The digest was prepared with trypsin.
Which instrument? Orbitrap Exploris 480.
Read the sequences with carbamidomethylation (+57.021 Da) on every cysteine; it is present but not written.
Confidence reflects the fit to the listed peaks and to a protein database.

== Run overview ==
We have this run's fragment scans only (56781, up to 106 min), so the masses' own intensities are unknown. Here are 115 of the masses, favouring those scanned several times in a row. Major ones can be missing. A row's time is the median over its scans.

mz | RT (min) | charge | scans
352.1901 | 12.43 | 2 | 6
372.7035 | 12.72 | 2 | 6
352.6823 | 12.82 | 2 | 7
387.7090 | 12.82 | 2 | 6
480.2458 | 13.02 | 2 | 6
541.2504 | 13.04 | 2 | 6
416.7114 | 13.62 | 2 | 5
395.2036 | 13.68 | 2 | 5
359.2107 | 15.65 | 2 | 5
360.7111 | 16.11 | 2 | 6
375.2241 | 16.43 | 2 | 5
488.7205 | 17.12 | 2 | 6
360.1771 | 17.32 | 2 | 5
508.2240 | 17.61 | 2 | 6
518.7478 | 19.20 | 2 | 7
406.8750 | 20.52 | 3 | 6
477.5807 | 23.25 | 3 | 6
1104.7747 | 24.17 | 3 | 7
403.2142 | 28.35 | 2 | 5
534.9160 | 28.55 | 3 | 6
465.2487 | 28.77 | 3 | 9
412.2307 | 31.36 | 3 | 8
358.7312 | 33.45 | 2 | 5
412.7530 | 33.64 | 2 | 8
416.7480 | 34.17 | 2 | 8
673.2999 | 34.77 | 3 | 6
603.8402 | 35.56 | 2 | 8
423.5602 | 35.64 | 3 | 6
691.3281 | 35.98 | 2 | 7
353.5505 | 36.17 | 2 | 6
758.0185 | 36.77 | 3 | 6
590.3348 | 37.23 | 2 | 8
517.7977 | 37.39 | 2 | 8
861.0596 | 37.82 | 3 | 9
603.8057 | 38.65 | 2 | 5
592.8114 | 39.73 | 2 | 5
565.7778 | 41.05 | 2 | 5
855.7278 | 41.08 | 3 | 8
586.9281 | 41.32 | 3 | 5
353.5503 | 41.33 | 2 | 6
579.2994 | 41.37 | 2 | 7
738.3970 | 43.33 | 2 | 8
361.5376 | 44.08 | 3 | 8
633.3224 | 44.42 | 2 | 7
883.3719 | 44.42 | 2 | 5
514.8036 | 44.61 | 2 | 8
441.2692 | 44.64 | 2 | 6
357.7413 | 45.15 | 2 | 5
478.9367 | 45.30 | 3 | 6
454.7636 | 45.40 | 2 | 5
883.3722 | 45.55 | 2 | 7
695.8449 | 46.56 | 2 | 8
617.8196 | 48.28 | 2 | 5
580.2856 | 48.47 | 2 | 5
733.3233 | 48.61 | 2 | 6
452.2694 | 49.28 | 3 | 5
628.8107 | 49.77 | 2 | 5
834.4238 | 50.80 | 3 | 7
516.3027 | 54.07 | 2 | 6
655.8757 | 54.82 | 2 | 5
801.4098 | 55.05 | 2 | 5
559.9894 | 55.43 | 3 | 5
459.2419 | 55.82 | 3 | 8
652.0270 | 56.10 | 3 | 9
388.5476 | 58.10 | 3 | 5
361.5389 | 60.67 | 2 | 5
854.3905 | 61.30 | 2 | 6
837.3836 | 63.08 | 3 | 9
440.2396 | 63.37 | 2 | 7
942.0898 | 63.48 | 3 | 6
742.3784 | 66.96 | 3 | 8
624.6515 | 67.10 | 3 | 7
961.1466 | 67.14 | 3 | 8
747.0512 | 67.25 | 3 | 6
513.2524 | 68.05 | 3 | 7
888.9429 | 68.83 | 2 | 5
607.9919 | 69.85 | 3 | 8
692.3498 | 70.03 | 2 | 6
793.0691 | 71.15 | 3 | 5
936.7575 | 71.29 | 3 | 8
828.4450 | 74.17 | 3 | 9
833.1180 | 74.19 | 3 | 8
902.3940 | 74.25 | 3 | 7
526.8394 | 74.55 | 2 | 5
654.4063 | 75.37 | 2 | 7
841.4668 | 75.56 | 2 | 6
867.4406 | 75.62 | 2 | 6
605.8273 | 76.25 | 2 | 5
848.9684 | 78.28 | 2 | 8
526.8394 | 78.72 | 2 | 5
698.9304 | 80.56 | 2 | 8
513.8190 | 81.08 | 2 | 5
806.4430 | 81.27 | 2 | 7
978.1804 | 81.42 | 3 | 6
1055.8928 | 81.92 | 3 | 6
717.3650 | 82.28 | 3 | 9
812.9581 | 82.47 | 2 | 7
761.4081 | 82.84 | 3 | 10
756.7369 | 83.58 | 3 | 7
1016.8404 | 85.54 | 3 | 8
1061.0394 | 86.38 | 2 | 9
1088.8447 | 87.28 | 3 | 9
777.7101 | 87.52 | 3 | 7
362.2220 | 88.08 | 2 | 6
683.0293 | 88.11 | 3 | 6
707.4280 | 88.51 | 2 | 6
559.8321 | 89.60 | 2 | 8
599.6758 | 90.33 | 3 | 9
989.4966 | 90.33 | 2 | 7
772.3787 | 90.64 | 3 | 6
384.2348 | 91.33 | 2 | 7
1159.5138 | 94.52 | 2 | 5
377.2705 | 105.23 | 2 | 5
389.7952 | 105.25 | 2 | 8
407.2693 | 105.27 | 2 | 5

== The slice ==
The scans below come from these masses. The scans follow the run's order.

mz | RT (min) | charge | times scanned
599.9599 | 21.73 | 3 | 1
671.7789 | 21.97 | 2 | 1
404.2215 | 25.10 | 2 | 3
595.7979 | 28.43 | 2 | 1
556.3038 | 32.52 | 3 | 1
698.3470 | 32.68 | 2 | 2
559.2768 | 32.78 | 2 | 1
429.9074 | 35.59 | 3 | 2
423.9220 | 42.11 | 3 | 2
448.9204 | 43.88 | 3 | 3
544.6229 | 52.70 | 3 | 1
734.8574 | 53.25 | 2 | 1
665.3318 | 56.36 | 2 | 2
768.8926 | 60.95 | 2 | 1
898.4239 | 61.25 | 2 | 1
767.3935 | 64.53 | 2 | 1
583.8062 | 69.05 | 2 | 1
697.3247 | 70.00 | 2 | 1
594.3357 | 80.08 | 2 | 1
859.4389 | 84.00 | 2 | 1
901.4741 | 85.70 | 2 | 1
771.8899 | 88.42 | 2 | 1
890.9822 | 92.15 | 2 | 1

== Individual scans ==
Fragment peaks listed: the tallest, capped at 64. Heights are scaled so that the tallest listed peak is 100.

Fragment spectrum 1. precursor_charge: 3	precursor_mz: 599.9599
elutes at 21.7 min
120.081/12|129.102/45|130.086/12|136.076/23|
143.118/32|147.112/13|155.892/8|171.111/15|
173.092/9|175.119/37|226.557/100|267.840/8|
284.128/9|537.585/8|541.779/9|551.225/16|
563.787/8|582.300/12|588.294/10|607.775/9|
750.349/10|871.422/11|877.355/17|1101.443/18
Candidate sequences: {"AVQTALISHCEQNGNR": "fairly confident"}
Matched peaks:
120.081/12 unassigned|129.102/45 unassigned|130.086/12 unassigned|136.076/23 unassigned|
143.118/32 a2|147.112/13 unassigned|155.892/8 unassigned|171.111/15 b2|
173.092/9 unassigned|175.119/37 y1|226.557/100 unassigned|267.840/8 unassigned|
284.128/9 unassigned|537.585/8 unassigned|541.779/9 unassigned|551.225/16 y9^2+|
563.787/8 unassigned|582.300/12 unassigned|588.294/10 y5|607.775/9 y10^2+|
750.349/10 y13^2+|871.422/11 unassigned|877.355/17 y7|1101.443/18 y9

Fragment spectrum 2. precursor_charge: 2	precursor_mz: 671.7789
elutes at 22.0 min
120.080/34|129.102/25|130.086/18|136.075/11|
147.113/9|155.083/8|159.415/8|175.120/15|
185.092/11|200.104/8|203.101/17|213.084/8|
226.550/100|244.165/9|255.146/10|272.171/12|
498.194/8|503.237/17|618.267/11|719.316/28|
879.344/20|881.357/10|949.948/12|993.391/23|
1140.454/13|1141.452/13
Candidate sequences: {"TTFNCTDACPR": "confident"}
Matched peaks:
120.080/34 imm(F)|129.102/25 unassigned|130.086/18 unassigned|136.075/11 unassigned|
147.113/9 unassigned|155.083/8 unassigned|159.415/8 unassigned|175.120/15 y1|
185.092/11 b2-H2O|200.104/8 unassigned|203.101/17 b2|213.084/8 unassigned|
226.550/100 unassigned|244.165/9 unassigned|255.146/10 y2-NH3|272.171/12 y2|
498.194/8 unassigned|503.237/17 y4|618.267/11 y5|719.316/28 y6|
879.344/20 y7|881.357/10 unassigned|949.948/12 unassigned|993.391/23 y8|
1140.454/13 y9|1141.452/13 y9 iso1

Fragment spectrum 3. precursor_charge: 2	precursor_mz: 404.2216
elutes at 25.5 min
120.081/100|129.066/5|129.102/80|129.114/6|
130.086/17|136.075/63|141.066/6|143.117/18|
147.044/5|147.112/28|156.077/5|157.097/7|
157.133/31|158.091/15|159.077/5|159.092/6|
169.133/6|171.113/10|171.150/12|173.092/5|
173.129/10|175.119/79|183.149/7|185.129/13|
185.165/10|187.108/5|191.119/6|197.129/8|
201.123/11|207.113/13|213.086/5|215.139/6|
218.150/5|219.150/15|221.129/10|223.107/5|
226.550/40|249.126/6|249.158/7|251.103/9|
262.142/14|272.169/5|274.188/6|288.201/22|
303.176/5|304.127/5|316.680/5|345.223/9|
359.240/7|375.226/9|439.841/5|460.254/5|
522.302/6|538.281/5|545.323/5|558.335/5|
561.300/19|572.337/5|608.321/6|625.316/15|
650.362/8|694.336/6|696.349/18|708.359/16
Candidate sequences: unidentified

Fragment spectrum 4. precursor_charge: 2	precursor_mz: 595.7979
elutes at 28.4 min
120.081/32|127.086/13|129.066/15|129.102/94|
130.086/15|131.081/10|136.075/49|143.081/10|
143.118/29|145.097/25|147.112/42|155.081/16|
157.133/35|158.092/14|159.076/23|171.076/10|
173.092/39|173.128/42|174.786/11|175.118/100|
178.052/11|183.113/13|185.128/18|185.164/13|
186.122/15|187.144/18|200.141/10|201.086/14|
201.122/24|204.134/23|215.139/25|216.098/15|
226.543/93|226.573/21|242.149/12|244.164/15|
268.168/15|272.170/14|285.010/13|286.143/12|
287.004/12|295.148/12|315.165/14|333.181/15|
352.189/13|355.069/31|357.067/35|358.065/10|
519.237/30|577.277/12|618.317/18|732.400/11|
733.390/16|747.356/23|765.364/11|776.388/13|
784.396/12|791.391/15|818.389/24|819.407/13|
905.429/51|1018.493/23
Candidate sequences: {"ATLSAEVADEGK": "confident"}
Matched peaks:
120.081/32 unassigned|127.086/13 unassigned|129.066/15 unassigned|129.102/94 y1-H2O|
130.086/15 y1-NH3|131.081/10 unassigned|136.075/49 unassigned|143.081/10 unassigned|
143.118/29 unassigned|145.097/25 a2|147.112/42 y1|155.081/16 b2-H2O|
157.133/35 unassigned|158.092/14 unassigned|159.076/23 unassigned|171.076/10 unassigned|
173.092/39 b2|173.128/42 unassigned|174.786/11 unassigned|175.118/100 unassigned|
178.052/11 unassigned|183.113/13 unassigned|185.128/18 unassigned|185.164/13 unassigned|
186.122/15 y2-H2O|187.144/18 unassigned|200.141/10 unassigned|201.086/14 unassigned|
201.122/24 unassigned|204.134/23 y2|215.139/25 unassigned|216.098/15 unassigned|
226.543/93 unassigned|226.573/21 unassigned|242.149/12 unassigned|244.164/15 unassigned|
268.168/15 b3-H2O|272.170/14 unassigned|285.010/13 unassigned|286.143/12 unassigned|
287.004/12 unassigned|295.148/12 unassigned|315.165/14 y3-H2O|333.181/15 y3|
352.189/13 unassigned|355.069/31 unassigned|357.067/35 unassigned|358.065/10 unassigned|
519.237/30 y5|577.277/12 unassigned|618.317/18 y6|732.400/11 unassigned|
733.390/16 unassigned|747.356/23 y7|765.364/11 unassigned|776.388/13 unassigned|
784.396/12 unassigned|791.391/15 unassigned|818.389/24 y8|819.407/13 unassigned|
905.429/51 y9|1018.493/23 y10

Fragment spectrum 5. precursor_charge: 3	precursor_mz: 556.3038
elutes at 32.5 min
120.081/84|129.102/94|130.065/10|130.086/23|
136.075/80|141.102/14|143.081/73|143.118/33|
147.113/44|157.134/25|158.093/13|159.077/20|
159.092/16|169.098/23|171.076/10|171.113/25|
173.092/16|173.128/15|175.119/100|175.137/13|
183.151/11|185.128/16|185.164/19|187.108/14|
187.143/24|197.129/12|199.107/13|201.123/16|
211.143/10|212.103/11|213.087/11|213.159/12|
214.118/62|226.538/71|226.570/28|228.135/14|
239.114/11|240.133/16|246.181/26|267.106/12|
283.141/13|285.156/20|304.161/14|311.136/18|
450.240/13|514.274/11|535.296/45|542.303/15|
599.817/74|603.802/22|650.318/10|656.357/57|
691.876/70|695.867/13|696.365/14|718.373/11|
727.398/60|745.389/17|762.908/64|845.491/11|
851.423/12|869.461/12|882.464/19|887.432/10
Candidate sequences: {"AAAAALEGISRNPGAAAR": "fairly confident"}
Matched peaks:
120.081/84 unassigned|129.102/94 unassigned|130.065/10 unassigned|130.086/23 unassigned|
136.075/80 unassigned|141.102/14 unassigned|143.081/73 b2|143.118/33 unassigned|
147.113/44 unassigned|157.134/25 unassigned|158.093/13 y1-NH3|159.077/20 unassigned|
159.092/16 unassigned|169.098/23 unassigned|171.076/10 unassigned|171.113/25 unassigned|
173.092/16 unassigned|173.128/15 unassigned|175.119/100 y1|175.137/13 unassigned|
183.151/11 unassigned|185.128/16 unassigned|185.164/19 unassigned|187.108/14 unassigned|
187.143/24 unassigned|197.129/12 unassigned|199.107/13 unassigned|201.123/16 unassigned|
211.143/10 unassigned|212.103/11 unassigned|213.087/11 unassigned|213.159/12 unassigned|
214.118/62 b3|226.538/71 unassigned|226.570/28 unassigned|228.135/14 unassigned|
239.114/11 unassigned|240.133/16 unassigned|246.181/26 unassigned|267.106/12 unassigned|
283.141/13 unassigned|285.156/20 b4|304.161/14 unassigned|311.136/18 unassigned|
450.240/13 y9^2+|514.274/11 unassigned|535.296/45 y11^2+|542.303/15 y6|
599.817/74 y12^2+|603.802/22 unassigned|650.318/10 unassigned|656.357/57 unassigned|
691.876/70 y14^2+|695.867/13 unassigned|696.365/14 unassigned|718.373/11 unassigned|
727.398/60 y15^2+|745.389/17 unassigned|762.908/64 y16^2+|845.491/11 unassigned|
851.423/12 unassigned|869.461/12 unassigned|882.464/19 unassigned|887.432/10 unassigned

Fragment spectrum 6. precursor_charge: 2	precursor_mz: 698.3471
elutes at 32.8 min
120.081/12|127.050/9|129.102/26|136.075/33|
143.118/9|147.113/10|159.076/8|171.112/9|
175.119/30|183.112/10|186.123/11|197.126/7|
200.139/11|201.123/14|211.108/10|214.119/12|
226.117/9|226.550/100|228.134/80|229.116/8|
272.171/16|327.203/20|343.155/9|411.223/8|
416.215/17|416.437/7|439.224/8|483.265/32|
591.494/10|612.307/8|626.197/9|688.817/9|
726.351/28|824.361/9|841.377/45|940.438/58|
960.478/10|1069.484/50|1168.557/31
Candidate sequences: {"INVEVDNEPNPR": "confident"}
Matched peaks:
120.081/12 unassigned|127.050/9 unassigned|129.102/26 unassigned|136.075/33 unassigned|
143.118/9 unassigned|147.113/10 unassigned|159.076/8 unassigned|171.112/9 unassigned|
175.119/30 y1|183.112/10 unassigned|186.123/11 int(NV-CO)|197.126/7 unassigned|
200.139/11 a2|201.123/14 int(VE-CO)|211.108/10 b2-NH3|214.119/12 int(NV)|
226.117/9 unassigned|226.550/100 unassigned|228.134/80 b2|229.116/8 int(VE)|
272.171/16 y2|327.203/20 b3|343.155/9 unassigned|411.223/8 unassigned|
416.215/17 unassigned|416.437/7 unassigned|439.224/8 unassigned|483.265/32 y4|
591.494/10 unassigned|612.307/8 y5|626.197/9 unassigned|688.817/9 unassigned|
726.351/28 y6|824.361/9 unassigned|841.377/45 y7|940.438/58 y8|
960.478/10 unassigned|1069.484/50 y9|1168.557/31 y10

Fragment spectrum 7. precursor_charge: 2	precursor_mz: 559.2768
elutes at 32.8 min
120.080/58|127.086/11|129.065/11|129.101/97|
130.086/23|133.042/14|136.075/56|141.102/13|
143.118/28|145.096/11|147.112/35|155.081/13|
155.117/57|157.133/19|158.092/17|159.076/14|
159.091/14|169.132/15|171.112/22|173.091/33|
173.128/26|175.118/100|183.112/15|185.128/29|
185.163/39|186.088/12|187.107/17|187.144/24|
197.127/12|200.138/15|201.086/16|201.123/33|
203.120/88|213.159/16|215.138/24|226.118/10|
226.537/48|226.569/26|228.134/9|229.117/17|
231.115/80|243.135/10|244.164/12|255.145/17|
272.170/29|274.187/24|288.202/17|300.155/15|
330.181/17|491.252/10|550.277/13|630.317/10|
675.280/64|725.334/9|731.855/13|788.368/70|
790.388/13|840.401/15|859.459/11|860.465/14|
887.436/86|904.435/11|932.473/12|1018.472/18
Candidate sequences: {"VMVICENPR": "confident"}
Matched peaks:
120.080/58 unassigned|127.086/11 unassigned|129.065/11 unassigned|129.101/97 unassigned|
130.086/23 unassigned|133.042/14 imm(C(cam))|136.075/56 unassigned|141.102/13 unassigned|
143.118/28 unassigned|145.096/11 unassigned|147.112/35 unassigned|155.081/13 unassigned|
155.117/57 unassigned|157.133/19 unassigned|158.092/17 y1-NH3|159.076/14 unassigned|
159.091/14 unassigned|169.132/15 unassigned|171.112/22 unassigned|173.091/33 unassigned|
173.128/26 unassigned|175.118/100 y1|183.112/15 unassigned|185.128/29 unassigned|
185.163/39 unassigned|186.088/12 unassigned|187.107/17 unassigned|187.144/24 unassigned|
197.127/12 unassigned|200.138/15 unassigned|201.086/16 unassigned|201.123/33 unassigned|
203.120/88 a2|213.159/16 unassigned|215.138/24 unassigned|226.118/10 unassigned|
226.537/48 unassigned|226.569/26 unassigned|228.134/9 unassigned|229.117/17 unassigned|
231.115/80 b2|243.135/10 unassigned|244.164/12 unassigned|255.145/17 y2-NH3|
272.170/29 y2|274.187/24 unassigned|288.202/17 unassigned|300.155/15 unassigned|
330.181/17 b3|491.252/10 unassigned|550.277/13 p-H2O^2+|630.317/10 unassigned|
675.280/64 y5|725.334/9 unassigned|731.855/13 unassigned|788.368/70 y6|
790.388/13 unassigned|840.401/15 unassigned|859.459/11 unassigned|860.465/14 unassigned|
887.436/86 y7|904.435/11 unassigned|932.473/12 unassigned|1018.472/18 y8

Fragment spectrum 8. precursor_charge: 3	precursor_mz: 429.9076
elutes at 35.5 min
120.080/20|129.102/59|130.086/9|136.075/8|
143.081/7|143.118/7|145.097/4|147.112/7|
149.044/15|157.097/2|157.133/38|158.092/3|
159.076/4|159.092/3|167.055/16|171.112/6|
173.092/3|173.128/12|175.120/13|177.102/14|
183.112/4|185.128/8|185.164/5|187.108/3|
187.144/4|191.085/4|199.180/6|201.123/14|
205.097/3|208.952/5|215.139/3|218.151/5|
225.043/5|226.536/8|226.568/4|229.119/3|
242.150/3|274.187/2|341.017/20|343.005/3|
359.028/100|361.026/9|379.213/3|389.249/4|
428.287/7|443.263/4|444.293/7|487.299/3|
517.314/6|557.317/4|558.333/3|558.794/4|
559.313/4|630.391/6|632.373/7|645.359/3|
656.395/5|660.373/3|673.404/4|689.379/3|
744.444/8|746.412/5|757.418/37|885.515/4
Candidate sequences: {"AISMKPTDGLVR": "confident"}
Matched peaks:
120.080/20 unassigned|129.102/59 unassigned|130.086/9 unassigned|136.075/8 unassigned|
143.081/7 unassigned|143.118/7 unassigned|145.097/4 unassigned|147.112/7 unassigned|
149.044/15 unassigned|157.097/2 unassigned|157.133/38 a2|158.092/3 y1-NH3|
159.076/4 unassigned|159.092/3 unassigned|167.055/16 unassigned|171.112/6 unassigned|
173.092/3 unassigned|173.128/12 unassigned|175.120/13 y1|177.102/14 unassigned|
183.112/4 unassigned|185.128/8 b2|185.164/5 unassigned|187.108/3 unassigned|
187.144/4 unassigned|191.085/4 unassigned|199.180/6 unassigned|201.123/14 unassigned|
205.097/3 unassigned|208.952/5 unassigned|215.139/3 unassigned|218.151/5 unassigned|
225.043/5 unassigned|226.536/8 unassigned|226.568/4 unassigned|229.119/3 unassigned|
242.150/3 unassigned|274.187/2 y2|341.017/20 unassigned|343.005/3 unassigned|
359.028/100 unassigned|361.026/9 unassigned|379.213/3 y7^2+|389.249/4 unassigned|
428.287/7 unassigned|443.263/4 y8^2+|444.293/7 y4|487.299/3 unassigned|
517.314/6 unassigned|557.317/4 unassigned|558.333/3 unassigned|558.794/4 unassigned|
559.313/4 y5|630.391/6 unassigned|632.373/7 unassigned|645.359/3 unassigned|
656.395/5 unassigned|660.373/3 y6|673.404/4 unassigned|689.379/3 unassigned|
744.444/8 unassigned|746.412/5 unassigned|757.418/37 y7|885.515/4 y8

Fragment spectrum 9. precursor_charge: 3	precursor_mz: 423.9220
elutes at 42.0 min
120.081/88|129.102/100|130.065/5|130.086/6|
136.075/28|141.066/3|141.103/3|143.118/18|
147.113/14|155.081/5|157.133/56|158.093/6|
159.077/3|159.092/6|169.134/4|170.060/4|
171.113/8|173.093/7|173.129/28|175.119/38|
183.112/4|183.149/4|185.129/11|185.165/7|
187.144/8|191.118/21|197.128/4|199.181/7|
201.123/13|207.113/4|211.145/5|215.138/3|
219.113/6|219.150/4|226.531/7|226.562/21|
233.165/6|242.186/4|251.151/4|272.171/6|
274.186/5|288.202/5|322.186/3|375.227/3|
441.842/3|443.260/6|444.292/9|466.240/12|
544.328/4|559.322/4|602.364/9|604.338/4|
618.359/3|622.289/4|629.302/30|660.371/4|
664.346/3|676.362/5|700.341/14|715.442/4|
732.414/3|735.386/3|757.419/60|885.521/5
Candidate sequences: {"AISLKPTDGLVR": "confident"}
Matched peaks:
120.081/88 unassigned|129.102/100 unassigned|130.065/5 unassigned|130.086/6 unassigned|
136.075/28 unassigned|141.066/3 unassigned|141.103/3 unassigned|143.118/18 unassigned|
147.113/14 unassigned|155.081/5 unassigned|157.133/56 a2|158.093/6 y1-NH3|
159.077/3 unassigned|159.092/6 unassigned|169.134/4 unassigned|170.060/4 unassigned|
171.113/8 unassigned|173.093/7 unassigned|173.129/28 unassigned|175.119/38 y1|
183.112/4 unassigned|183.149/4 unassigned|185.129/11 b2|185.165/7 unassigned|
187.144/8 unassigned|191.118/21 unassigned|197.128/4 unassigned|199.181/7 unassigned|
201.123/13 unassigned|207.113/4 unassigned|211.145/5 unassigned|215.138/3 unassigned|
219.113/6 unassigned|219.150/4 unassigned|226.531/7 unassigned|226.562/21 unassigned|
233.165/6 unassigned|242.186/4 unassigned|251.151/4 unassigned|272.171/6 unassigned|
274.186/5 y2|288.202/5 unassigned|322.186/3 unassigned|375.227/3 unassigned|
441.842/3 unassigned|443.260/6 y8^2+|444.292/9 y4|466.240/12 unassigned|
544.328/4 unassigned|559.322/4 y5|602.364/9 unassigned|604.338/4 unassigned|
618.359/3 unassigned|622.289/4 unassigned|629.302/30 unassigned|660.371/4 y6|
664.346/3 unassigned|676.362/5 unassigned|700.341/14 unassigned|715.442/4 unassigned|
732.414/3 unassigned|735.386/3 unassigned|757.419/60 y7|885.521/5 y8

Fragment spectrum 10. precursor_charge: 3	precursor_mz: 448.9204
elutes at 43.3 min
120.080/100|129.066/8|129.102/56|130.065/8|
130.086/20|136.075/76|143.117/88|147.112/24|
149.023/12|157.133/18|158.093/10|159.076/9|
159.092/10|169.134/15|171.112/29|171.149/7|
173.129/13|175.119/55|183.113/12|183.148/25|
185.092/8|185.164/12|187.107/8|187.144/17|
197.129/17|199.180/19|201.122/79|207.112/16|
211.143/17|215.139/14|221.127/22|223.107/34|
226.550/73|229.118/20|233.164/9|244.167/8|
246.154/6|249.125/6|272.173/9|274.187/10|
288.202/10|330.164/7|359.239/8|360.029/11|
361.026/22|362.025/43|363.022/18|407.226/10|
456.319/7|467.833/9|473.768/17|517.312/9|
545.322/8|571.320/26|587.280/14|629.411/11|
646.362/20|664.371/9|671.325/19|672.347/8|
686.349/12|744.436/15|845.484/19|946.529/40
Candidate sequences: {"AVDITTDLNKVR": "confident"}
Matched peaks:
120.080/100 unassigned|129.066/8 unassigned|129.102/56 unassigned|130.065/8 unassigned|
130.086/20 unassigned|136.075/76 unassigned|143.117/88 a2|147.112/24 unassigned|
149.023/12 unassigned|157.133/18 unassigned|158.093/10 y1-NH3|159.076/9 unassigned|
159.092/10 unassigned|169.134/15 unassigned|171.112/29 b2|171.149/7 unassigned|
173.129/13 unassigned|175.119/55 y1|183.113/12 unassigned|183.148/25 unassigned|
185.092/8 unassigned|185.164/12 unassigned|187.107/8 unassigned|187.144/17 unassigned|
197.129/17 unassigned|199.180/19 unassigned|201.122/79 unassigned|207.112/16 unassigned|
211.143/17 unassigned|215.139/14 unassigned|221.127/22 unassigned|223.107/34 unassigned|
226.550/73 unassigned|229.118/20 unassigned|233.164/9 unassigned|244.167/8 unassigned|
246.154/6 unassigned|249.125/6 unassigned|272.173/9 unassigned|274.187/10 y2|
288.202/10 unassigned|330.164/7 int(DIT)|359.239/8 unassigned|360.029/11 unassigned|
361.026/22 unassigned|362.025/43 unassigned|363.022/18 unassigned|407.226/10 unassigned|
456.319/7 unassigned|467.833/9 unassigned|473.768/17 y8^2+|517.312/9 unassigned|
545.322/8 unassigned|571.320/26 unassigned|587.280/14 unassigned|629.411/11 y5|
646.362/20 unassigned|664.371/9 unassigned|671.325/19 unassigned|672.347/8 unassigned|
686.349/12 unassigned|744.436/15 y6|845.484/19 y7|946.529/40 y8

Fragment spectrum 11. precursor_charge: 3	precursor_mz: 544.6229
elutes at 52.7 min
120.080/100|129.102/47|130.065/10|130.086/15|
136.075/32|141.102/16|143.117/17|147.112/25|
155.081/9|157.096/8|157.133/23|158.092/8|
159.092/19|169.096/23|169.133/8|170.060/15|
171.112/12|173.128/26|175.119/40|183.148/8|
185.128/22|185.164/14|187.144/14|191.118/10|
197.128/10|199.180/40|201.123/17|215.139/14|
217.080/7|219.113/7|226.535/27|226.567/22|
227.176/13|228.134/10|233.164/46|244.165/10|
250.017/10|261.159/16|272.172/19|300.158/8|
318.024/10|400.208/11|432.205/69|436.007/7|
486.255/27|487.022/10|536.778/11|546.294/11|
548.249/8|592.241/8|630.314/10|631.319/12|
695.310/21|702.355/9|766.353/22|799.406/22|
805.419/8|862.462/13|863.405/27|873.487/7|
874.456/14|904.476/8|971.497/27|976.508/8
Candidate sequences: {"FIIADTPGHIQYTR": "fairly confident"}
Matched peaks:
120.080/100 imm(F)|129.102/47 unassigned|130.065/10 unassigned|130.086/15 unassigned|
136.075/32 imm(Y)|141.102/16 unassigned|143.117/17 unassigned|147.112/25 unassigned|
155.081/9 unassigned|157.096/8 unassigned|157.133/23 unassigned|158.092/8 y1-NH3|
159.092/19 unassigned|169.096/23 unassigned|169.133/8 unassigned|170.060/15 unassigned|
171.112/12 unassigned|173.128/26 unassigned|175.119/40 y1|183.148/8 unassigned|
185.128/22 unassigned|185.164/14 unassigned|187.144/14 unassigned|191.118/10 unassigned|
197.128/10 unassigned|199.180/40 unassigned|201.123/17 unassigned|215.139/14 unassigned|
217.080/7 unassigned|219.113/7 unassigned|226.535/27 unassigned|226.567/22 unassigned|
227.176/13 unassigned|228.134/10 unassigned|233.164/46 a2|244.165/10 unassigned|
250.017/10 unassigned|261.159/16 b2|272.172/19 unassigned|300.158/8 unassigned|
318.024/10 unassigned|400.208/11 y6-H2O^2+|432.205/69 unassigned|436.007/7 unassigned|
486.255/27 y8^2+|487.022/10 unassigned|536.778/11 y9^2+|546.294/11 unassigned|
548.249/8 unassigned|592.241/8 unassigned|630.314/10 unassigned|631.319/12 unassigned|
695.310/21 unassigned|702.355/9 unassigned|766.353/22 unassigned|799.406/22 unassigned|
805.419/8 unassigned|862.462/13 unassigned|863.405/27 unassigned|873.487/7 unassigned|
874.456/14 y7|904.476/8 unassigned|971.497/27 y8|976.508/8 unassigned

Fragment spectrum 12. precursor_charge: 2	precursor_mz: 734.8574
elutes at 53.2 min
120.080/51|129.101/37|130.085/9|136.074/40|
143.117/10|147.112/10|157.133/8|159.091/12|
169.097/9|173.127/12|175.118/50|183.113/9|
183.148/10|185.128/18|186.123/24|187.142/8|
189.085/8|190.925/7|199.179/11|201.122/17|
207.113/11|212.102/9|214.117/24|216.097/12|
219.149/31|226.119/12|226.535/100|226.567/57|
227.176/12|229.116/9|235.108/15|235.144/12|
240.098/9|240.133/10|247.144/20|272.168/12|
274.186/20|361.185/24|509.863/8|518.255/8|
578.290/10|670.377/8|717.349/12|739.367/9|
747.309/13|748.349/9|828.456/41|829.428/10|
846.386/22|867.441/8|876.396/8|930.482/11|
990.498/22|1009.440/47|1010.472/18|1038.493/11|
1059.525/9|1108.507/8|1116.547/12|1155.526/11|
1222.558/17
Candidate sequences: {"FVNVYVNDEDVR": "confident"}
Matched peaks:
120.080/51 imm(F)|129.101/37 unassigned|130.085/9 unassigned|136.074/40 imm(Y)|
143.117/10 unassigned|147.112/10 unassigned|157.133/8 unassigned|159.091/12 unassigned|
169.097/9 unassigned|173.127/12 unassigned|175.118/50 y1|183.113/9 unassigned|
183.148/10 unassigned|185.128/18 unassigned|186.123/24 unassigned|187.142/8 unassigned|
189.085/8 unassigned|190.925/7 unassigned|199.179/11 unassigned|201.122/17 unassigned|
207.113/11 unassigned|212.102/9 unassigned|214.117/24 unassigned|216.097/12 unassigned|
219.149/31 a2|226.119/12 unassigned|226.535/100 unassigned|226.567/57 unassigned|
227.176/12 unassigned|229.116/9 unassigned|235.108/15 unassigned|235.144/12 unassigned|
240.098/9 unassigned|240.133/10 unassigned|247.144/20 b2|272.168/12 unassigned|
274.186/20 y2|361.185/24 b3|509.863/8 unassigned|518.255/8 y4|
578.290/10 unassigned|670.377/8 unassigned|717.349/12 unassigned|739.367/9 unassigned|
747.309/13 y6|748.349/9 unassigned|828.456/41 unassigned|829.428/10 unassigned|
846.386/22 y7|867.441/8 unassigned|876.396/8 unassigned|930.482/11 unassigned|
990.498/22 unassigned|1009.440/47 y8|1010.472/18 unassigned|1038.493/11 unassigned|
1059.525/9 unassigned|1108.507/8 y9|1116.547/12 unassigned|1155.526/11 unassigned|
1222.558/17 y10

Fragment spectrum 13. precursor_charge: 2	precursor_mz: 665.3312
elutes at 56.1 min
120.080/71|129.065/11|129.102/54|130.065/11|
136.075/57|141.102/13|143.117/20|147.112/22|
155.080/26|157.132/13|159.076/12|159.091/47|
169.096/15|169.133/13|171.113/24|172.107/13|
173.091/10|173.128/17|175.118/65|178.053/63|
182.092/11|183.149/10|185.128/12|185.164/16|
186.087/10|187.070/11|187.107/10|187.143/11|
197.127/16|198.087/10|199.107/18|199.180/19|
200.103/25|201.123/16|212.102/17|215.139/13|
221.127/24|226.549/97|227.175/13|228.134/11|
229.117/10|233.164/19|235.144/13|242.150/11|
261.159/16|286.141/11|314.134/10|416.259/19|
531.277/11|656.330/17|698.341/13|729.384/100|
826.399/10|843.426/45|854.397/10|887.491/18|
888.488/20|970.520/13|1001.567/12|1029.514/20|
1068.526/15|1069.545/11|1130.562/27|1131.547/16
Candidate sequences: {"QATWNPTDLAGR": "confident"}
Matched peaks:
120.080/71 unassigned|129.065/11 unassigned|129.102/54 unassigned|130.065/11 unassigned|
136.075/57 unassigned|141.102/13 unassigned|143.117/20 unassigned|147.112/22 unassigned|
155.080/26 unassigned|157.132/13 unassigned|159.076/12 unassigned|159.091/47 imm(W)|
169.096/15 unassigned|169.133/13 unassigned|171.113/24 unassigned|172.107/13 a2|
173.091/10 unassigned|173.128/17 unassigned|175.118/65 y1|178.053/63 unassigned|
182.092/11 b2-H2O|183.149/10 unassigned|185.128/12 unassigned|185.164/16 unassigned|
186.087/10 unassigned|187.070/11 unassigned|187.107/10 unassigned|187.143/11 unassigned|
197.127/16 unassigned|198.087/10 unassigned|199.107/18 unassigned|199.180/19 unassigned|
200.103/25 b2|201.123/16 unassigned|212.102/17 unassigned|215.139/13 unassigned|
221.127/24 unassigned|226.549/97 unassigned|227.175/13 unassigned|228.134/11 unassigned|
229.117/10 unassigned|233.164/19 unassigned|235.144/13 unassigned|242.150/11 int(LAG)|
261.159/16 unassigned|286.141/11 unassigned|314.134/10 int(PTD)|416.259/19 y4|
531.277/11 y5|656.330/17 p-H2O^2+|698.341/13 unassigned|729.384/100 y7|
826.399/10 y8-NH3|843.426/45 y8|854.397/10 unassigned|887.491/18 unassigned|
888.488/20 unassigned|970.520/13 unassigned|1001.567/12 unassigned|1029.514/20 y9|
1068.526/15 unassigned|1069.545/11 unassigned|1130.562/27 y10|1131.547/16 unassigned

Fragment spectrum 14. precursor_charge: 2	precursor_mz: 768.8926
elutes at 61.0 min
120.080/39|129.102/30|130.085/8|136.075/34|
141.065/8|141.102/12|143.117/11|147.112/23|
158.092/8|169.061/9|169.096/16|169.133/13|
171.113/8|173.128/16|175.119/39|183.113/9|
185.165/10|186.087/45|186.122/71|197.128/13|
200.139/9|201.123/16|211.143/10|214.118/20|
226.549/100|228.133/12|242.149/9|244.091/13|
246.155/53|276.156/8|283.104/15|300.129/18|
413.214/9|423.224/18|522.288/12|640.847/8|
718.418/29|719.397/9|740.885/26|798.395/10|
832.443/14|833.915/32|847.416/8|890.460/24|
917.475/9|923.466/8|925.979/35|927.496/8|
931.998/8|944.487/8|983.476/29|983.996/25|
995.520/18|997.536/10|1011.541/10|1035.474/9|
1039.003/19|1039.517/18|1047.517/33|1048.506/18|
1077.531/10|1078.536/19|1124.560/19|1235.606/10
Candidate sequences: {"ANNLQ[Deamidated]YNPVVFEK": "fairly confident"}
Matched peaks:
120.080/39 imm(F)|129.102/30 y1-H2O|130.085/8 y1-NH3|136.075/34 imm(Y)|
141.065/8 unassigned|141.102/12 unassigned|143.117/11 unassigned|147.112/23 y1|
158.092/8 a2|169.061/9 b2-NH3|169.096/16 unassigned|169.133/13 unassigned|
171.113/8 unassigned|173.128/16 unassigned|175.119/39 unassigned|183.113/9 unassigned|
185.165/10 unassigned|186.087/45 b2|186.122/71 unassigned|197.128/13 unassigned|
200.139/9 unassigned|201.123/16 unassigned|211.143/10 unassigned|214.118/20 unassigned|
226.549/100 unassigned|228.133/12 unassigned|242.149/9 unassigned|244.091/13 unassigned|
246.155/53 unassigned|276.156/8 y2|283.104/15 b3-NH3|300.129/18 b3|
413.214/9 b4|423.224/18 y3|522.288/12 y4|640.847/8 unassigned|
718.418/29 y6|719.397/9 unassigned|740.885/26 unassigned|798.395/10 unassigned|
832.443/14 y7|833.915/32 unassigned|847.416/8 unassigned|890.460/24 unassigned|
917.475/9 unassigned|923.466/8 unassigned|925.979/35 unassigned|927.496/8 unassigned|
931.998/8 unassigned|944.487/8 unassigned|983.476/29 unassigned|983.996/25 unassigned|
995.520/18 y8|997.536/10 unassigned|1011.541/10 unassigned|1035.474/9 unassigned|
1039.003/19 unassigned|1039.517/18 unassigned|1047.517/33 unassigned|1048.506/18 unassigned|
1077.531/10 unassigned|1078.536/19 unassigned|1124.560/19 y9|1235.606/10 unassigned

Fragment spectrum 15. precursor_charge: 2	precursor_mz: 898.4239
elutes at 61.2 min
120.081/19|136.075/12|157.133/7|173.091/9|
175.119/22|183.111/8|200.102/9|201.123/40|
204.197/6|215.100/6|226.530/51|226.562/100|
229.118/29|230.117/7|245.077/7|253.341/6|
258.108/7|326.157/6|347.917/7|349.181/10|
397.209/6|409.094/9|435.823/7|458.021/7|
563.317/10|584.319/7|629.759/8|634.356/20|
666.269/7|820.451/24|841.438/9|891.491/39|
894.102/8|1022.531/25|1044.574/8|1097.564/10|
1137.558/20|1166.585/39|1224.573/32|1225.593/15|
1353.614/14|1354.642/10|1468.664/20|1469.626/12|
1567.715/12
Candidate sequences: {"EVVDESDMASVATISSR": "confident"}
Matched peaks:
120.081/19 unassigned|136.075/12 unassigned|157.133/7 unassigned|173.091/9 int(AT)|
175.119/22 y1|183.111/8 unassigned|200.102/9 unassigned|201.123/40 a2|
204.197/6 unassigned|215.100/6 unassigned|226.530/51 unassigned|226.562/100 unassigned|
229.118/29 b2|230.117/7 unassigned|245.077/7 int(DE)|253.341/6 unassigned|
258.108/7 unassigned|326.157/6 unassigned|347.917/7 unassigned|349.181/10 y3|
397.209/6 unassigned|409.094/9 unassigned|435.823/7 unassigned|458.021/7 unassigned|
563.317/10 y5|584.319/7 unassigned|629.759/8 unassigned|634.356/20 y6|
666.269/7 unassigned|820.451/24 y8|841.438/9 unassigned|891.491/39 y9|
894.102/8 unassigned|1022.531/25 y10|1044.574/8 unassigned|1097.564/10 unassigned|
1137.558/20 y11|1166.585/39 unassigned|1224.573/32 y12|1225.593/15 unassigned|
1353.614/14 y13|1354.642/10 unassigned|1468.664/20 y14|1469.626/12 unassigned|
1567.715/12 y15

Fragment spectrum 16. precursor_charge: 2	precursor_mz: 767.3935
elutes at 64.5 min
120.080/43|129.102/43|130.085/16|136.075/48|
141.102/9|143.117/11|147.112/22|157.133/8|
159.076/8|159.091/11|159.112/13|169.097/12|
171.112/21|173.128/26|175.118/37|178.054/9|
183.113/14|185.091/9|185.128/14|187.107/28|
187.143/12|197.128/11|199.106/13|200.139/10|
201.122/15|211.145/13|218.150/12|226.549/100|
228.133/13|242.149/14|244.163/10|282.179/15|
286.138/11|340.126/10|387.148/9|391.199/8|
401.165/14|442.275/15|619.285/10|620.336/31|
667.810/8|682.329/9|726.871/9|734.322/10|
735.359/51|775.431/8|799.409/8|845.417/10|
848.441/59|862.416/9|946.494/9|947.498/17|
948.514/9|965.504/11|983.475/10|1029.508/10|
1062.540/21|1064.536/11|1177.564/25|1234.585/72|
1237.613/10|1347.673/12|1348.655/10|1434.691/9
Candidate sequences: {"VSIGDDVIDGTISSR": "confident"}
Matched peaks:
120.080/43 unassigned|129.102/43 unassigned|130.085/16 unassigned|136.075/48 unassigned|
141.102/9 unassigned|143.117/11 unassigned|147.112/22 unassigned|157.133/8 unassigned|
159.076/8 unassigned|159.091/11 unassigned|159.112/13 a2|169.097/12 b2-H2O|
171.112/21 unassigned|173.128/26 unassigned|175.118/37 y1|178.054/9 unassigned|
183.113/14 unassigned|185.091/9 unassigned|185.128/14 unassigned|187.107/28 b2|
187.143/12 unassigned|197.128/11 unassigned|199.106/13 unassigned|200.139/10 unassigned|
201.122/15 unassigned|211.145/13 unassigned|218.150/12 unassigned|226.549/100 unassigned|
228.133/13 unassigned|242.149/14 unassigned|244.163/10 unassigned|282.179/15 b3-H2O|
286.138/11 int(IGD)|340.126/10 unassigned|387.148/9 int(GDDV)|391.199/8 unassigned|
401.165/14 int(IGDD)|442.275/15 unassigned|619.285/10 unassigned|620.336/31 y6|
667.810/8 unassigned|682.329/9 unassigned|726.871/9 unassigned|734.322/10 unassigned|
735.359/51 y7|775.431/8 unassigned|799.409/8 b8|845.417/10 unassigned|
848.441/59 y8|862.416/9 unassigned|946.494/9 unassigned|947.498/17 y9|
948.514/9 unassigned|965.504/11 unassigned|983.475/10 unassigned|1029.508/10 unassigned|
1062.540/21 y10|1064.536/11 unassigned|1177.564/25 y11|1234.585/72 y12|
1237.613/10 unassigned|1347.673/12 y13|1348.655/10 unassigned|1434.691/9 y14

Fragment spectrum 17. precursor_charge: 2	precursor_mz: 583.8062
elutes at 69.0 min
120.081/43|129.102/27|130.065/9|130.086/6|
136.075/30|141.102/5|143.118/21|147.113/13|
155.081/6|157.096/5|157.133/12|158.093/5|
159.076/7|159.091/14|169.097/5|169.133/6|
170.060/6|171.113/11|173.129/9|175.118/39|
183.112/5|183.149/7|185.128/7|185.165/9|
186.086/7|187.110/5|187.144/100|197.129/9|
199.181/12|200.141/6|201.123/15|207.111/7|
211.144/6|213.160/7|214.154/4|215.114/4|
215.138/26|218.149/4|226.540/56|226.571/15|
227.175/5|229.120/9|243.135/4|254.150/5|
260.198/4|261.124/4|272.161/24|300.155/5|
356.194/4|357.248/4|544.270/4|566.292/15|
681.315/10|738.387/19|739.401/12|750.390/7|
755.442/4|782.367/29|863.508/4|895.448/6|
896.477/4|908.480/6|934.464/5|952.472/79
Candidate sequences: {"TLGLTDYLDR": "confident"}
Matched peaks:
120.081/43 unassigned|129.102/27 unassigned|130.065/9 unassigned|130.086/6 unassigned|
136.075/30 imm(Y)|141.102/5 unassigned|143.118/21 int(LG-CO)|147.113/13 unassigned|
155.081/6 unassigned|157.096/5 unassigned|157.133/12 unassigned|158.093/5 y1-NH3|
159.076/7 unassigned|159.091/14 unassigned|169.097/5 unassigned|169.133/6 unassigned|
170.060/6 unassigned|171.113/11 int(LG)|173.129/9 unassigned|175.118/39 y1|
183.112/5 unassigned|183.149/7 unassigned|185.128/7 unassigned|185.165/9 unassigned|
186.086/7 unassigned|187.110/5 unassigned|187.144/100 a2|197.129/9 b2-H2O|
199.181/12 unassigned|200.141/6 unassigned|201.123/15 int(LD-CO)|207.111/7 unassigned|
211.144/6 unassigned|213.160/7 unassigned|214.154/4 unassigned|215.114/4 unassigned|
215.138/26 b2|218.149/4 unassigned|226.540/56 unassigned|226.571/15 unassigned|
227.175/5 unassigned|229.120/9 int(LD)|243.135/4 unassigned|254.150/5 b3-H2O|
260.198/4 unassigned|261.124/4 unassigned|272.161/24 b3|300.155/5 unassigned|
356.194/4 unassigned|357.248/4 unassigned|544.270/4 unassigned|566.292/15 y4|
681.315/10 y5|738.387/19 unassigned|739.401/12 unassigned|750.390/7 unassigned|
755.442/4 unassigned|782.367/29 y6|863.508/4 unassigned|895.448/6 y7|
896.477/4 unassigned|908.480/6 unassigned|934.464/5 y8-H2O|952.472/79 y8

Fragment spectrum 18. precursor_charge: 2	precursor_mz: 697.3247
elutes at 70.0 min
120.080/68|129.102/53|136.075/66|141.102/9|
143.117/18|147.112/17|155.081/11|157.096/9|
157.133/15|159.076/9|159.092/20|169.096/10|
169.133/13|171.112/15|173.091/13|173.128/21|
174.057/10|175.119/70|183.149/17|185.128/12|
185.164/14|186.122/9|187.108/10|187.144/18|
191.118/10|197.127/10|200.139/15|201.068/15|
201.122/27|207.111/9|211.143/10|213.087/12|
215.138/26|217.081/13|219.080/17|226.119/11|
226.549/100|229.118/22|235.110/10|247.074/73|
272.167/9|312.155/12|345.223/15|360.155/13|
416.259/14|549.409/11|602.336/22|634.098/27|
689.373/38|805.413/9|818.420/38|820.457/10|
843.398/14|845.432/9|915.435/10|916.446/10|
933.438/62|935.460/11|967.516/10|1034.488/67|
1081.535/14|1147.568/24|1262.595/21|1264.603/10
Candidate sequences: {"MDLTDESWAAVR": "confident"}
Matched peaks:
120.080/68 unassigned|129.102/53 unassigned|136.075/66 unassigned|141.102/9 unassigned|
143.117/18 unassigned|147.112/17 unassigned|155.081/11 unassigned|157.096/9 unassigned|
157.133/15 unassigned|159.076/9 unassigned|159.092/20 imm(W)|169.096/10 unassigned|
169.133/13 unassigned|171.112/15 unassigned|173.091/13 unassigned|173.128/21 unassigned|
174.057/10 unassigned|175.119/70 y1|183.149/17 unassigned|185.128/12 unassigned|
185.164/14 unassigned|186.122/9 unassigned|187.108/10 unassigned|187.144/18 unassigned|
191.118/10 unassigned|197.127/10 unassigned|200.139/15 unassigned|201.068/15 unassigned|
201.122/27 unassigned|207.111/9 unassigned|211.143/10 unassigned|213.087/12 unassigned|
215.138/26 unassigned|217.081/13 unassigned|219.080/17 a2|226.119/11 unassigned|
226.549/100 unassigned|229.118/22 unassigned|235.110/10 unassigned|247.074/73 b2|
272.167/9 unassigned|312.155/12 unassigned|345.223/15 y3|360.155/13 b3|
416.259/14 y4|549.409/11 unassigned|602.336/22 y5|634.098/27 unassigned|
689.373/38 y6|805.413/9 unassigned|818.420/38 y7|820.457/10 unassigned|
843.398/14 unassigned|845.432/9 unassigned|915.435/10 y8-H2O|916.446/10 y8-H2O iso1|
933.438/62 y8|935.460/11 unassigned|967.516/10 unassigned|1034.488/67 y9|
1081.535/14 unassigned|1147.568/24 y10|1262.595/21 y11|1264.603/10 unassigned

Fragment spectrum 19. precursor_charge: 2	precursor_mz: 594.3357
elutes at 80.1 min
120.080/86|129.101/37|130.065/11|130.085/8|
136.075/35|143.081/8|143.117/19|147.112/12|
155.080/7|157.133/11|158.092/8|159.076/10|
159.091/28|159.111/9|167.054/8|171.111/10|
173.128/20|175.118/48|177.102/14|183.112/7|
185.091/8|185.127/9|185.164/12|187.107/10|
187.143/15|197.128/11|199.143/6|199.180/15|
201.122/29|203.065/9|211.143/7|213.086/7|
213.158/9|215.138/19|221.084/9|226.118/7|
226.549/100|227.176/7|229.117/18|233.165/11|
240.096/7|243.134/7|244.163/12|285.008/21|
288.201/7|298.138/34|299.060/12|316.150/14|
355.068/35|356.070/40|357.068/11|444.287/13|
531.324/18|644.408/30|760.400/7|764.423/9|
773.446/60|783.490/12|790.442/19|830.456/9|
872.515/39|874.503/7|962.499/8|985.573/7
Candidate sequences: {"DSLVELSGVLR": "confident"}
Matched peaks:
120.080/86 unassigned|129.101/37 unassigned|130.065/11 unassigned|130.085/8 unassigned|
136.075/35 unassigned|143.081/8 unassigned|143.117/19 unassigned|147.112/12 unassigned|
155.080/7 unassigned|157.133/11 unassigned|158.092/8 y1-NH3|159.076/10 unassigned|
159.091/28 unassigned|159.111/9 unassigned|167.054/8 unassigned|171.111/10 unassigned|
173.128/20 unassigned|175.118/48 y1|177.102/14 unassigned|183.112/7 unassigned|
185.091/8 unassigned|185.127/9 unassigned|185.164/12 unassigned|187.107/10 unassigned|
187.143/15 unassigned|197.128/11 unassigned|199.143/6 unassigned|199.180/15 unassigned|
201.122/29 unassigned|203.065/9 b2|211.143/7 unassigned|213.086/7 unassigned|
213.158/9 unassigned|215.138/19 unassigned|221.084/9 unassigned|226.118/7 unassigned|
226.549/100 unassigned|227.176/7 unassigned|229.117/18 unassigned|233.165/11 unassigned|
240.096/7 unassigned|243.134/7 unassigned|244.163/12 unassigned|285.008/21 unassigned|
288.201/7 y2|298.138/34 b3-H2O|299.060/12 unassigned|316.150/14 b3|
355.068/35 unassigned|356.070/40 unassigned|357.068/11 unassigned|444.287/13 y4|
531.324/18 y5|644.408/30 y6|760.400/7 unassigned|764.423/9 unassigned|
773.446/60 y7|783.490/12 unassigned|790.442/19 unassigned|830.456/9 unassigned|
872.515/39 y8|874.503/7 unassigned|962.499/8 unassigned|985.573/7 unassigned

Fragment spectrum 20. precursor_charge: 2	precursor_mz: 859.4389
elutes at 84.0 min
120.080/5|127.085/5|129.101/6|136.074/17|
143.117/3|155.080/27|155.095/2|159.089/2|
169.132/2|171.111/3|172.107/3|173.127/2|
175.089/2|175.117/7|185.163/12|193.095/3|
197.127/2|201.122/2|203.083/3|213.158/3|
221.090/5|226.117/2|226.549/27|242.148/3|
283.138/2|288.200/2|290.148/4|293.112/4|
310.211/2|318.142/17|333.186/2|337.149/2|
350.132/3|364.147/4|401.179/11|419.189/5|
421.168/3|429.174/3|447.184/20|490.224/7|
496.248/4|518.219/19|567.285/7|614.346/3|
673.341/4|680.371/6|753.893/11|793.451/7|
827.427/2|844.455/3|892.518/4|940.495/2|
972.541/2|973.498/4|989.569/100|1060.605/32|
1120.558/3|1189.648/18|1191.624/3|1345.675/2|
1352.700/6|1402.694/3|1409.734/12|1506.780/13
Candidate sequences: {"AMLGPGAFEMVGPEAIK": "fairly confident"}
Matched peaks:
120.080/5 imm(F)|127.085/5 unassigned|129.101/6 y1-H2O|136.074/17 unassigned|
143.117/3 unassigned|155.080/27 unassigned|155.095/2 unassigned|159.089/2 unassigned|
169.132/2 unassigned|171.111/3 unassigned|172.107/3 unassigned|173.127/2 unassigned|
175.089/2 a2|175.117/7 unassigned|185.163/12 unassigned|193.095/3 unassigned|
197.127/2 unassigned|201.122/2 unassigned|203.083/3 b2|213.158/3 unassigned|
221.090/5 unassigned|226.117/2 unassigned|226.549/27 unassigned|242.148/3 unassigned|
283.138/2 unassigned|288.200/2 unassigned|290.148/4 unassigned|293.112/4 unassigned|
310.211/2 unassigned|318.142/17 unassigned|333.186/2 unassigned|337.149/2 unassigned|
350.132/3 unassigned|364.147/4 unassigned|401.179/11 unassigned|419.189/5 unassigned|
421.168/3 unassigned|429.174/3 unassigned|447.184/20 unassigned|490.224/7 unassigned|
496.248/4 unassigned|518.219/19 unassigned|567.285/7 unassigned|614.346/3 y6|
673.341/4 y13^2+|680.371/6 unassigned|753.893/11 unassigned|793.451/7 unassigned|
827.427/2 y8-NH3|844.455/3 y8|892.518/4 unassigned|940.495/2 unassigned|
972.541/2 unassigned|973.498/4 y9|989.569/100 unassigned|1060.605/32 unassigned|
1120.558/3 y10|1189.648/18 unassigned|1191.624/3 unassigned|1345.675/2 y13|
1352.700/6 unassigned|1402.694/3 y14|1409.734/12 unassigned|1506.780/13 unassigned

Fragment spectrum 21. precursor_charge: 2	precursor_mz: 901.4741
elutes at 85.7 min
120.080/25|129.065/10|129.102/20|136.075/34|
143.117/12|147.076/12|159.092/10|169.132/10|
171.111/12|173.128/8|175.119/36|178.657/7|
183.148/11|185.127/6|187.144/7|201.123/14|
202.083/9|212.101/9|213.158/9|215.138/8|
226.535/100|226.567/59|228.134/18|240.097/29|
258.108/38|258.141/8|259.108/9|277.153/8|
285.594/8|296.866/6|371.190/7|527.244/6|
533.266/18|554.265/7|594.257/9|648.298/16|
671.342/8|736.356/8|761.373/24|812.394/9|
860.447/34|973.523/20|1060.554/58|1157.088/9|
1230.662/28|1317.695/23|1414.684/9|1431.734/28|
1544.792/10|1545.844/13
Candidate sequences: {"EQINSGLSIVLDEATGR": "fairly confident"}
Matched peaks:
120.080/25 unassigned|129.065/10 unassigned|129.102/20 unassigned|136.075/34 unassigned|
143.117/12 int(GL-CO)|147.076/12 unassigned|159.092/10 unassigned|169.132/10 unassigned|
171.111/12 int(GL)|173.128/8 int(LS-CO)|175.119/36 y1|178.657/7 unassigned|
183.148/11 unassigned|185.127/6 unassigned|187.144/7 unassigned|201.123/14 int(LS)|
202.083/9 int(NS)|212.101/9 unassigned|213.158/9 int(IV)|215.138/8 unassigned|
226.535/100 unassigned|226.567/59 unassigned|228.134/18 int(IN)|240.097/29 b2-H2O|
258.108/38 b2|258.141/8 unassigned|259.108/9 unassigned|277.153/8 unassigned|
285.594/8 unassigned|296.866/6 unassigned|371.190/7 b3|527.244/6 unassigned|
533.266/18 y5|554.265/7 b5-H2O|594.257/9 unassigned|648.298/16 y6|
671.342/8 unassigned|736.356/8 unassigned|761.373/24 y7|812.394/9 unassigned|
860.447/34 y8|973.523/20 y9|1060.554/58 y10|1157.088/9 unassigned|
1230.662/28 y12|1317.695/23 y13|1414.684/9 unassigned|1431.734/28 y14|
1544.792/10 unassigned|1545.844/13 unassigned

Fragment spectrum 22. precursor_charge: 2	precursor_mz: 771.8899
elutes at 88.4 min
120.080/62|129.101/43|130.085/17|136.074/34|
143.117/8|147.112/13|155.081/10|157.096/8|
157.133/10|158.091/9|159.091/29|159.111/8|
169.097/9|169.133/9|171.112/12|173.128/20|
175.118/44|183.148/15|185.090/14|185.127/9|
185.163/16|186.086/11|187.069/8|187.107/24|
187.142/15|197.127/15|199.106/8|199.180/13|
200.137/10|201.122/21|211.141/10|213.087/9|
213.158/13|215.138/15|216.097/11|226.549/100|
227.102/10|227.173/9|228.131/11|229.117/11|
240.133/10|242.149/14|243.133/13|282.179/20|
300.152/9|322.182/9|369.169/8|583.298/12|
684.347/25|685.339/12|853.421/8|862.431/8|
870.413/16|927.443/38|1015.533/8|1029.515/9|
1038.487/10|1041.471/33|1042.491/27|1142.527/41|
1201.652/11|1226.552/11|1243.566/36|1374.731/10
Candidate sequences: {"VSLTTNGWTNFFR": "confident"}
Matched peaks:
120.080/62 imm(F)|129.101/43 unassigned|130.085/17 unassigned|136.074/34 unassigned|
143.117/8 unassigned|147.112/13 unassigned|155.081/10 unassigned|157.096/8 unassigned|
157.133/10 unassigned|158.091/9 y1-NH3|159.091/29 imm(W)|159.111/8 a2|
169.097/9 b2-H2O|169.133/9 unassigned|171.112/12 unassigned|173.128/20 unassigned|
175.118/44 y1|183.148/15 unassigned|185.090/14 unassigned|185.127/9 unassigned|
185.163/16 unassigned|186.086/11 unassigned|187.069/8 unassigned|187.107/24 b2|
187.142/15 unassigned|197.127/15 unassigned|199.106/8 unassigned|199.180/13 unassigned|
200.137/10 unassigned|201.122/21 unassigned|211.141/10 unassigned|213.087/9 unassigned|
213.158/13 unassigned|215.138/15 unassigned|216.097/11 unassigned|226.549/100 unassigned|
227.102/10 unassigned|227.173/9 unassigned|228.131/11 unassigned|229.117/11 unassigned|
240.133/10 unassigned|242.149/14 unassigned|243.133/13 unassigned|282.179/20 b3-H2O|
300.152/9 unassigned|322.182/9 y2|369.169/8 unassigned|583.298/12 y4|
684.347/25 y5|685.339/12 unassigned|853.421/8 unassigned|862.431/8 unassigned|
870.413/16 y6|927.443/38 y7|1015.533/8 unassigned|1029.515/9 unassigned|
1038.487/10 unassigned|1041.471/33 y8|1042.491/27 unassigned|1142.527/41 y9|
1201.652/11 unassigned|1226.552/11 y10-NH3|1243.566/36 y10|1374.731/10 unassigned

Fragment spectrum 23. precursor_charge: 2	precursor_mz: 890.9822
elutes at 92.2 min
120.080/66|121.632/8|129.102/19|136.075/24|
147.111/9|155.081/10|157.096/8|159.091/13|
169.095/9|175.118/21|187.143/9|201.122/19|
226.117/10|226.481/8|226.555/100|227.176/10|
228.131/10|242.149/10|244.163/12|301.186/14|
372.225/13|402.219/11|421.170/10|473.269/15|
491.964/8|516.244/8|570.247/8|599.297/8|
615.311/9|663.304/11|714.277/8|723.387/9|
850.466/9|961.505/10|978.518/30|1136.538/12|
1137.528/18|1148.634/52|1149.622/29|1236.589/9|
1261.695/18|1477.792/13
Candidate sequences: {"VGFDTLGLQTYLTAGPK": "confident"}
Matched peaks:
120.080/66 imm(F)|121.632/8 unassigned|129.102/19 a2|136.075/24 imm(Y)|
147.111/9 y1|155.081/10 int(GP)|157.096/8 b2|159.091/13 unassigned|
169.095/9 unassigned|175.118/21 unassigned|187.143/9 unassigned|201.122/19 unassigned|
226.117/10 int(AGP)|226.481/8 unassigned|226.555/100 unassigned|227.176/10 unassigned|
228.131/10 unassigned|242.149/10 int(LQ)|244.163/12 y2|301.186/14 y3|
372.225/13 y4|402.219/11 unassigned|421.170/10 int(GFDT)|473.269/15 y5|
491.964/8 unassigned|516.244/8 unassigned|570.247/8 unassigned|599.297/8 unassigned|
615.311/9 b6-H2O|663.304/11 unassigned|714.277/8 unassigned|723.387/9 unassigned|
850.466/9 y8|961.505/10 y9-NH3|978.518/30 y9|1136.538/12 unassigned|
1137.528/18 unassigned|1148.634/52 y11|1149.622/29 unassigned|1236.589/9 unassigned|
1261.695/18 y12|1477.792/13 y14

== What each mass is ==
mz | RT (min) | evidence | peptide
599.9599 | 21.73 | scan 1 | AVQTALISHCEQNGNR
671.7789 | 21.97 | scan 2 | TTFNCTDACPR
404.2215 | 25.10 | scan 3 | not assigned
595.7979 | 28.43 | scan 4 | ATLSAEVADEGK
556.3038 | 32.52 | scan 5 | AAAAALEGISRNPGAAAR
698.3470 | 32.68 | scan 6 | INVEVDNEPNPR
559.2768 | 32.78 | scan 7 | VMVICENPR
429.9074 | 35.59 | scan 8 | AISMKPTDGLVR
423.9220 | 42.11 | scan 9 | AISLKPTDGLVR
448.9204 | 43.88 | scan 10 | AVDITTDLNKVR
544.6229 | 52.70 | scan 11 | FIIADTPGHIQYTR
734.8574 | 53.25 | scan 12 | FVNVYVNDEDVR
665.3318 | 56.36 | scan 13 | QATWNPTDLAGR
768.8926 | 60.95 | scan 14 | ANNLQ[Deamidated]YNPVVFEK
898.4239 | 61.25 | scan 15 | EVVDESDMASVATISSR
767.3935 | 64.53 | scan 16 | VSIGDDVIDGTISSR
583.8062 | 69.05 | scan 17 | TLGLTDYLDR
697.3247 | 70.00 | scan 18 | MDLTDESWAAVR
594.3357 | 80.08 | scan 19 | DSLVELSGVLR
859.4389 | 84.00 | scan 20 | AMLGPGAFEMVGPEAIK
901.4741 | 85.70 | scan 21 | EQINSGLSIVLDEATGR
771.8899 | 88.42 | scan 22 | VSLTTNGWTNFFR
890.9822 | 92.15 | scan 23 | VGFDTLGLQTYLTAGPK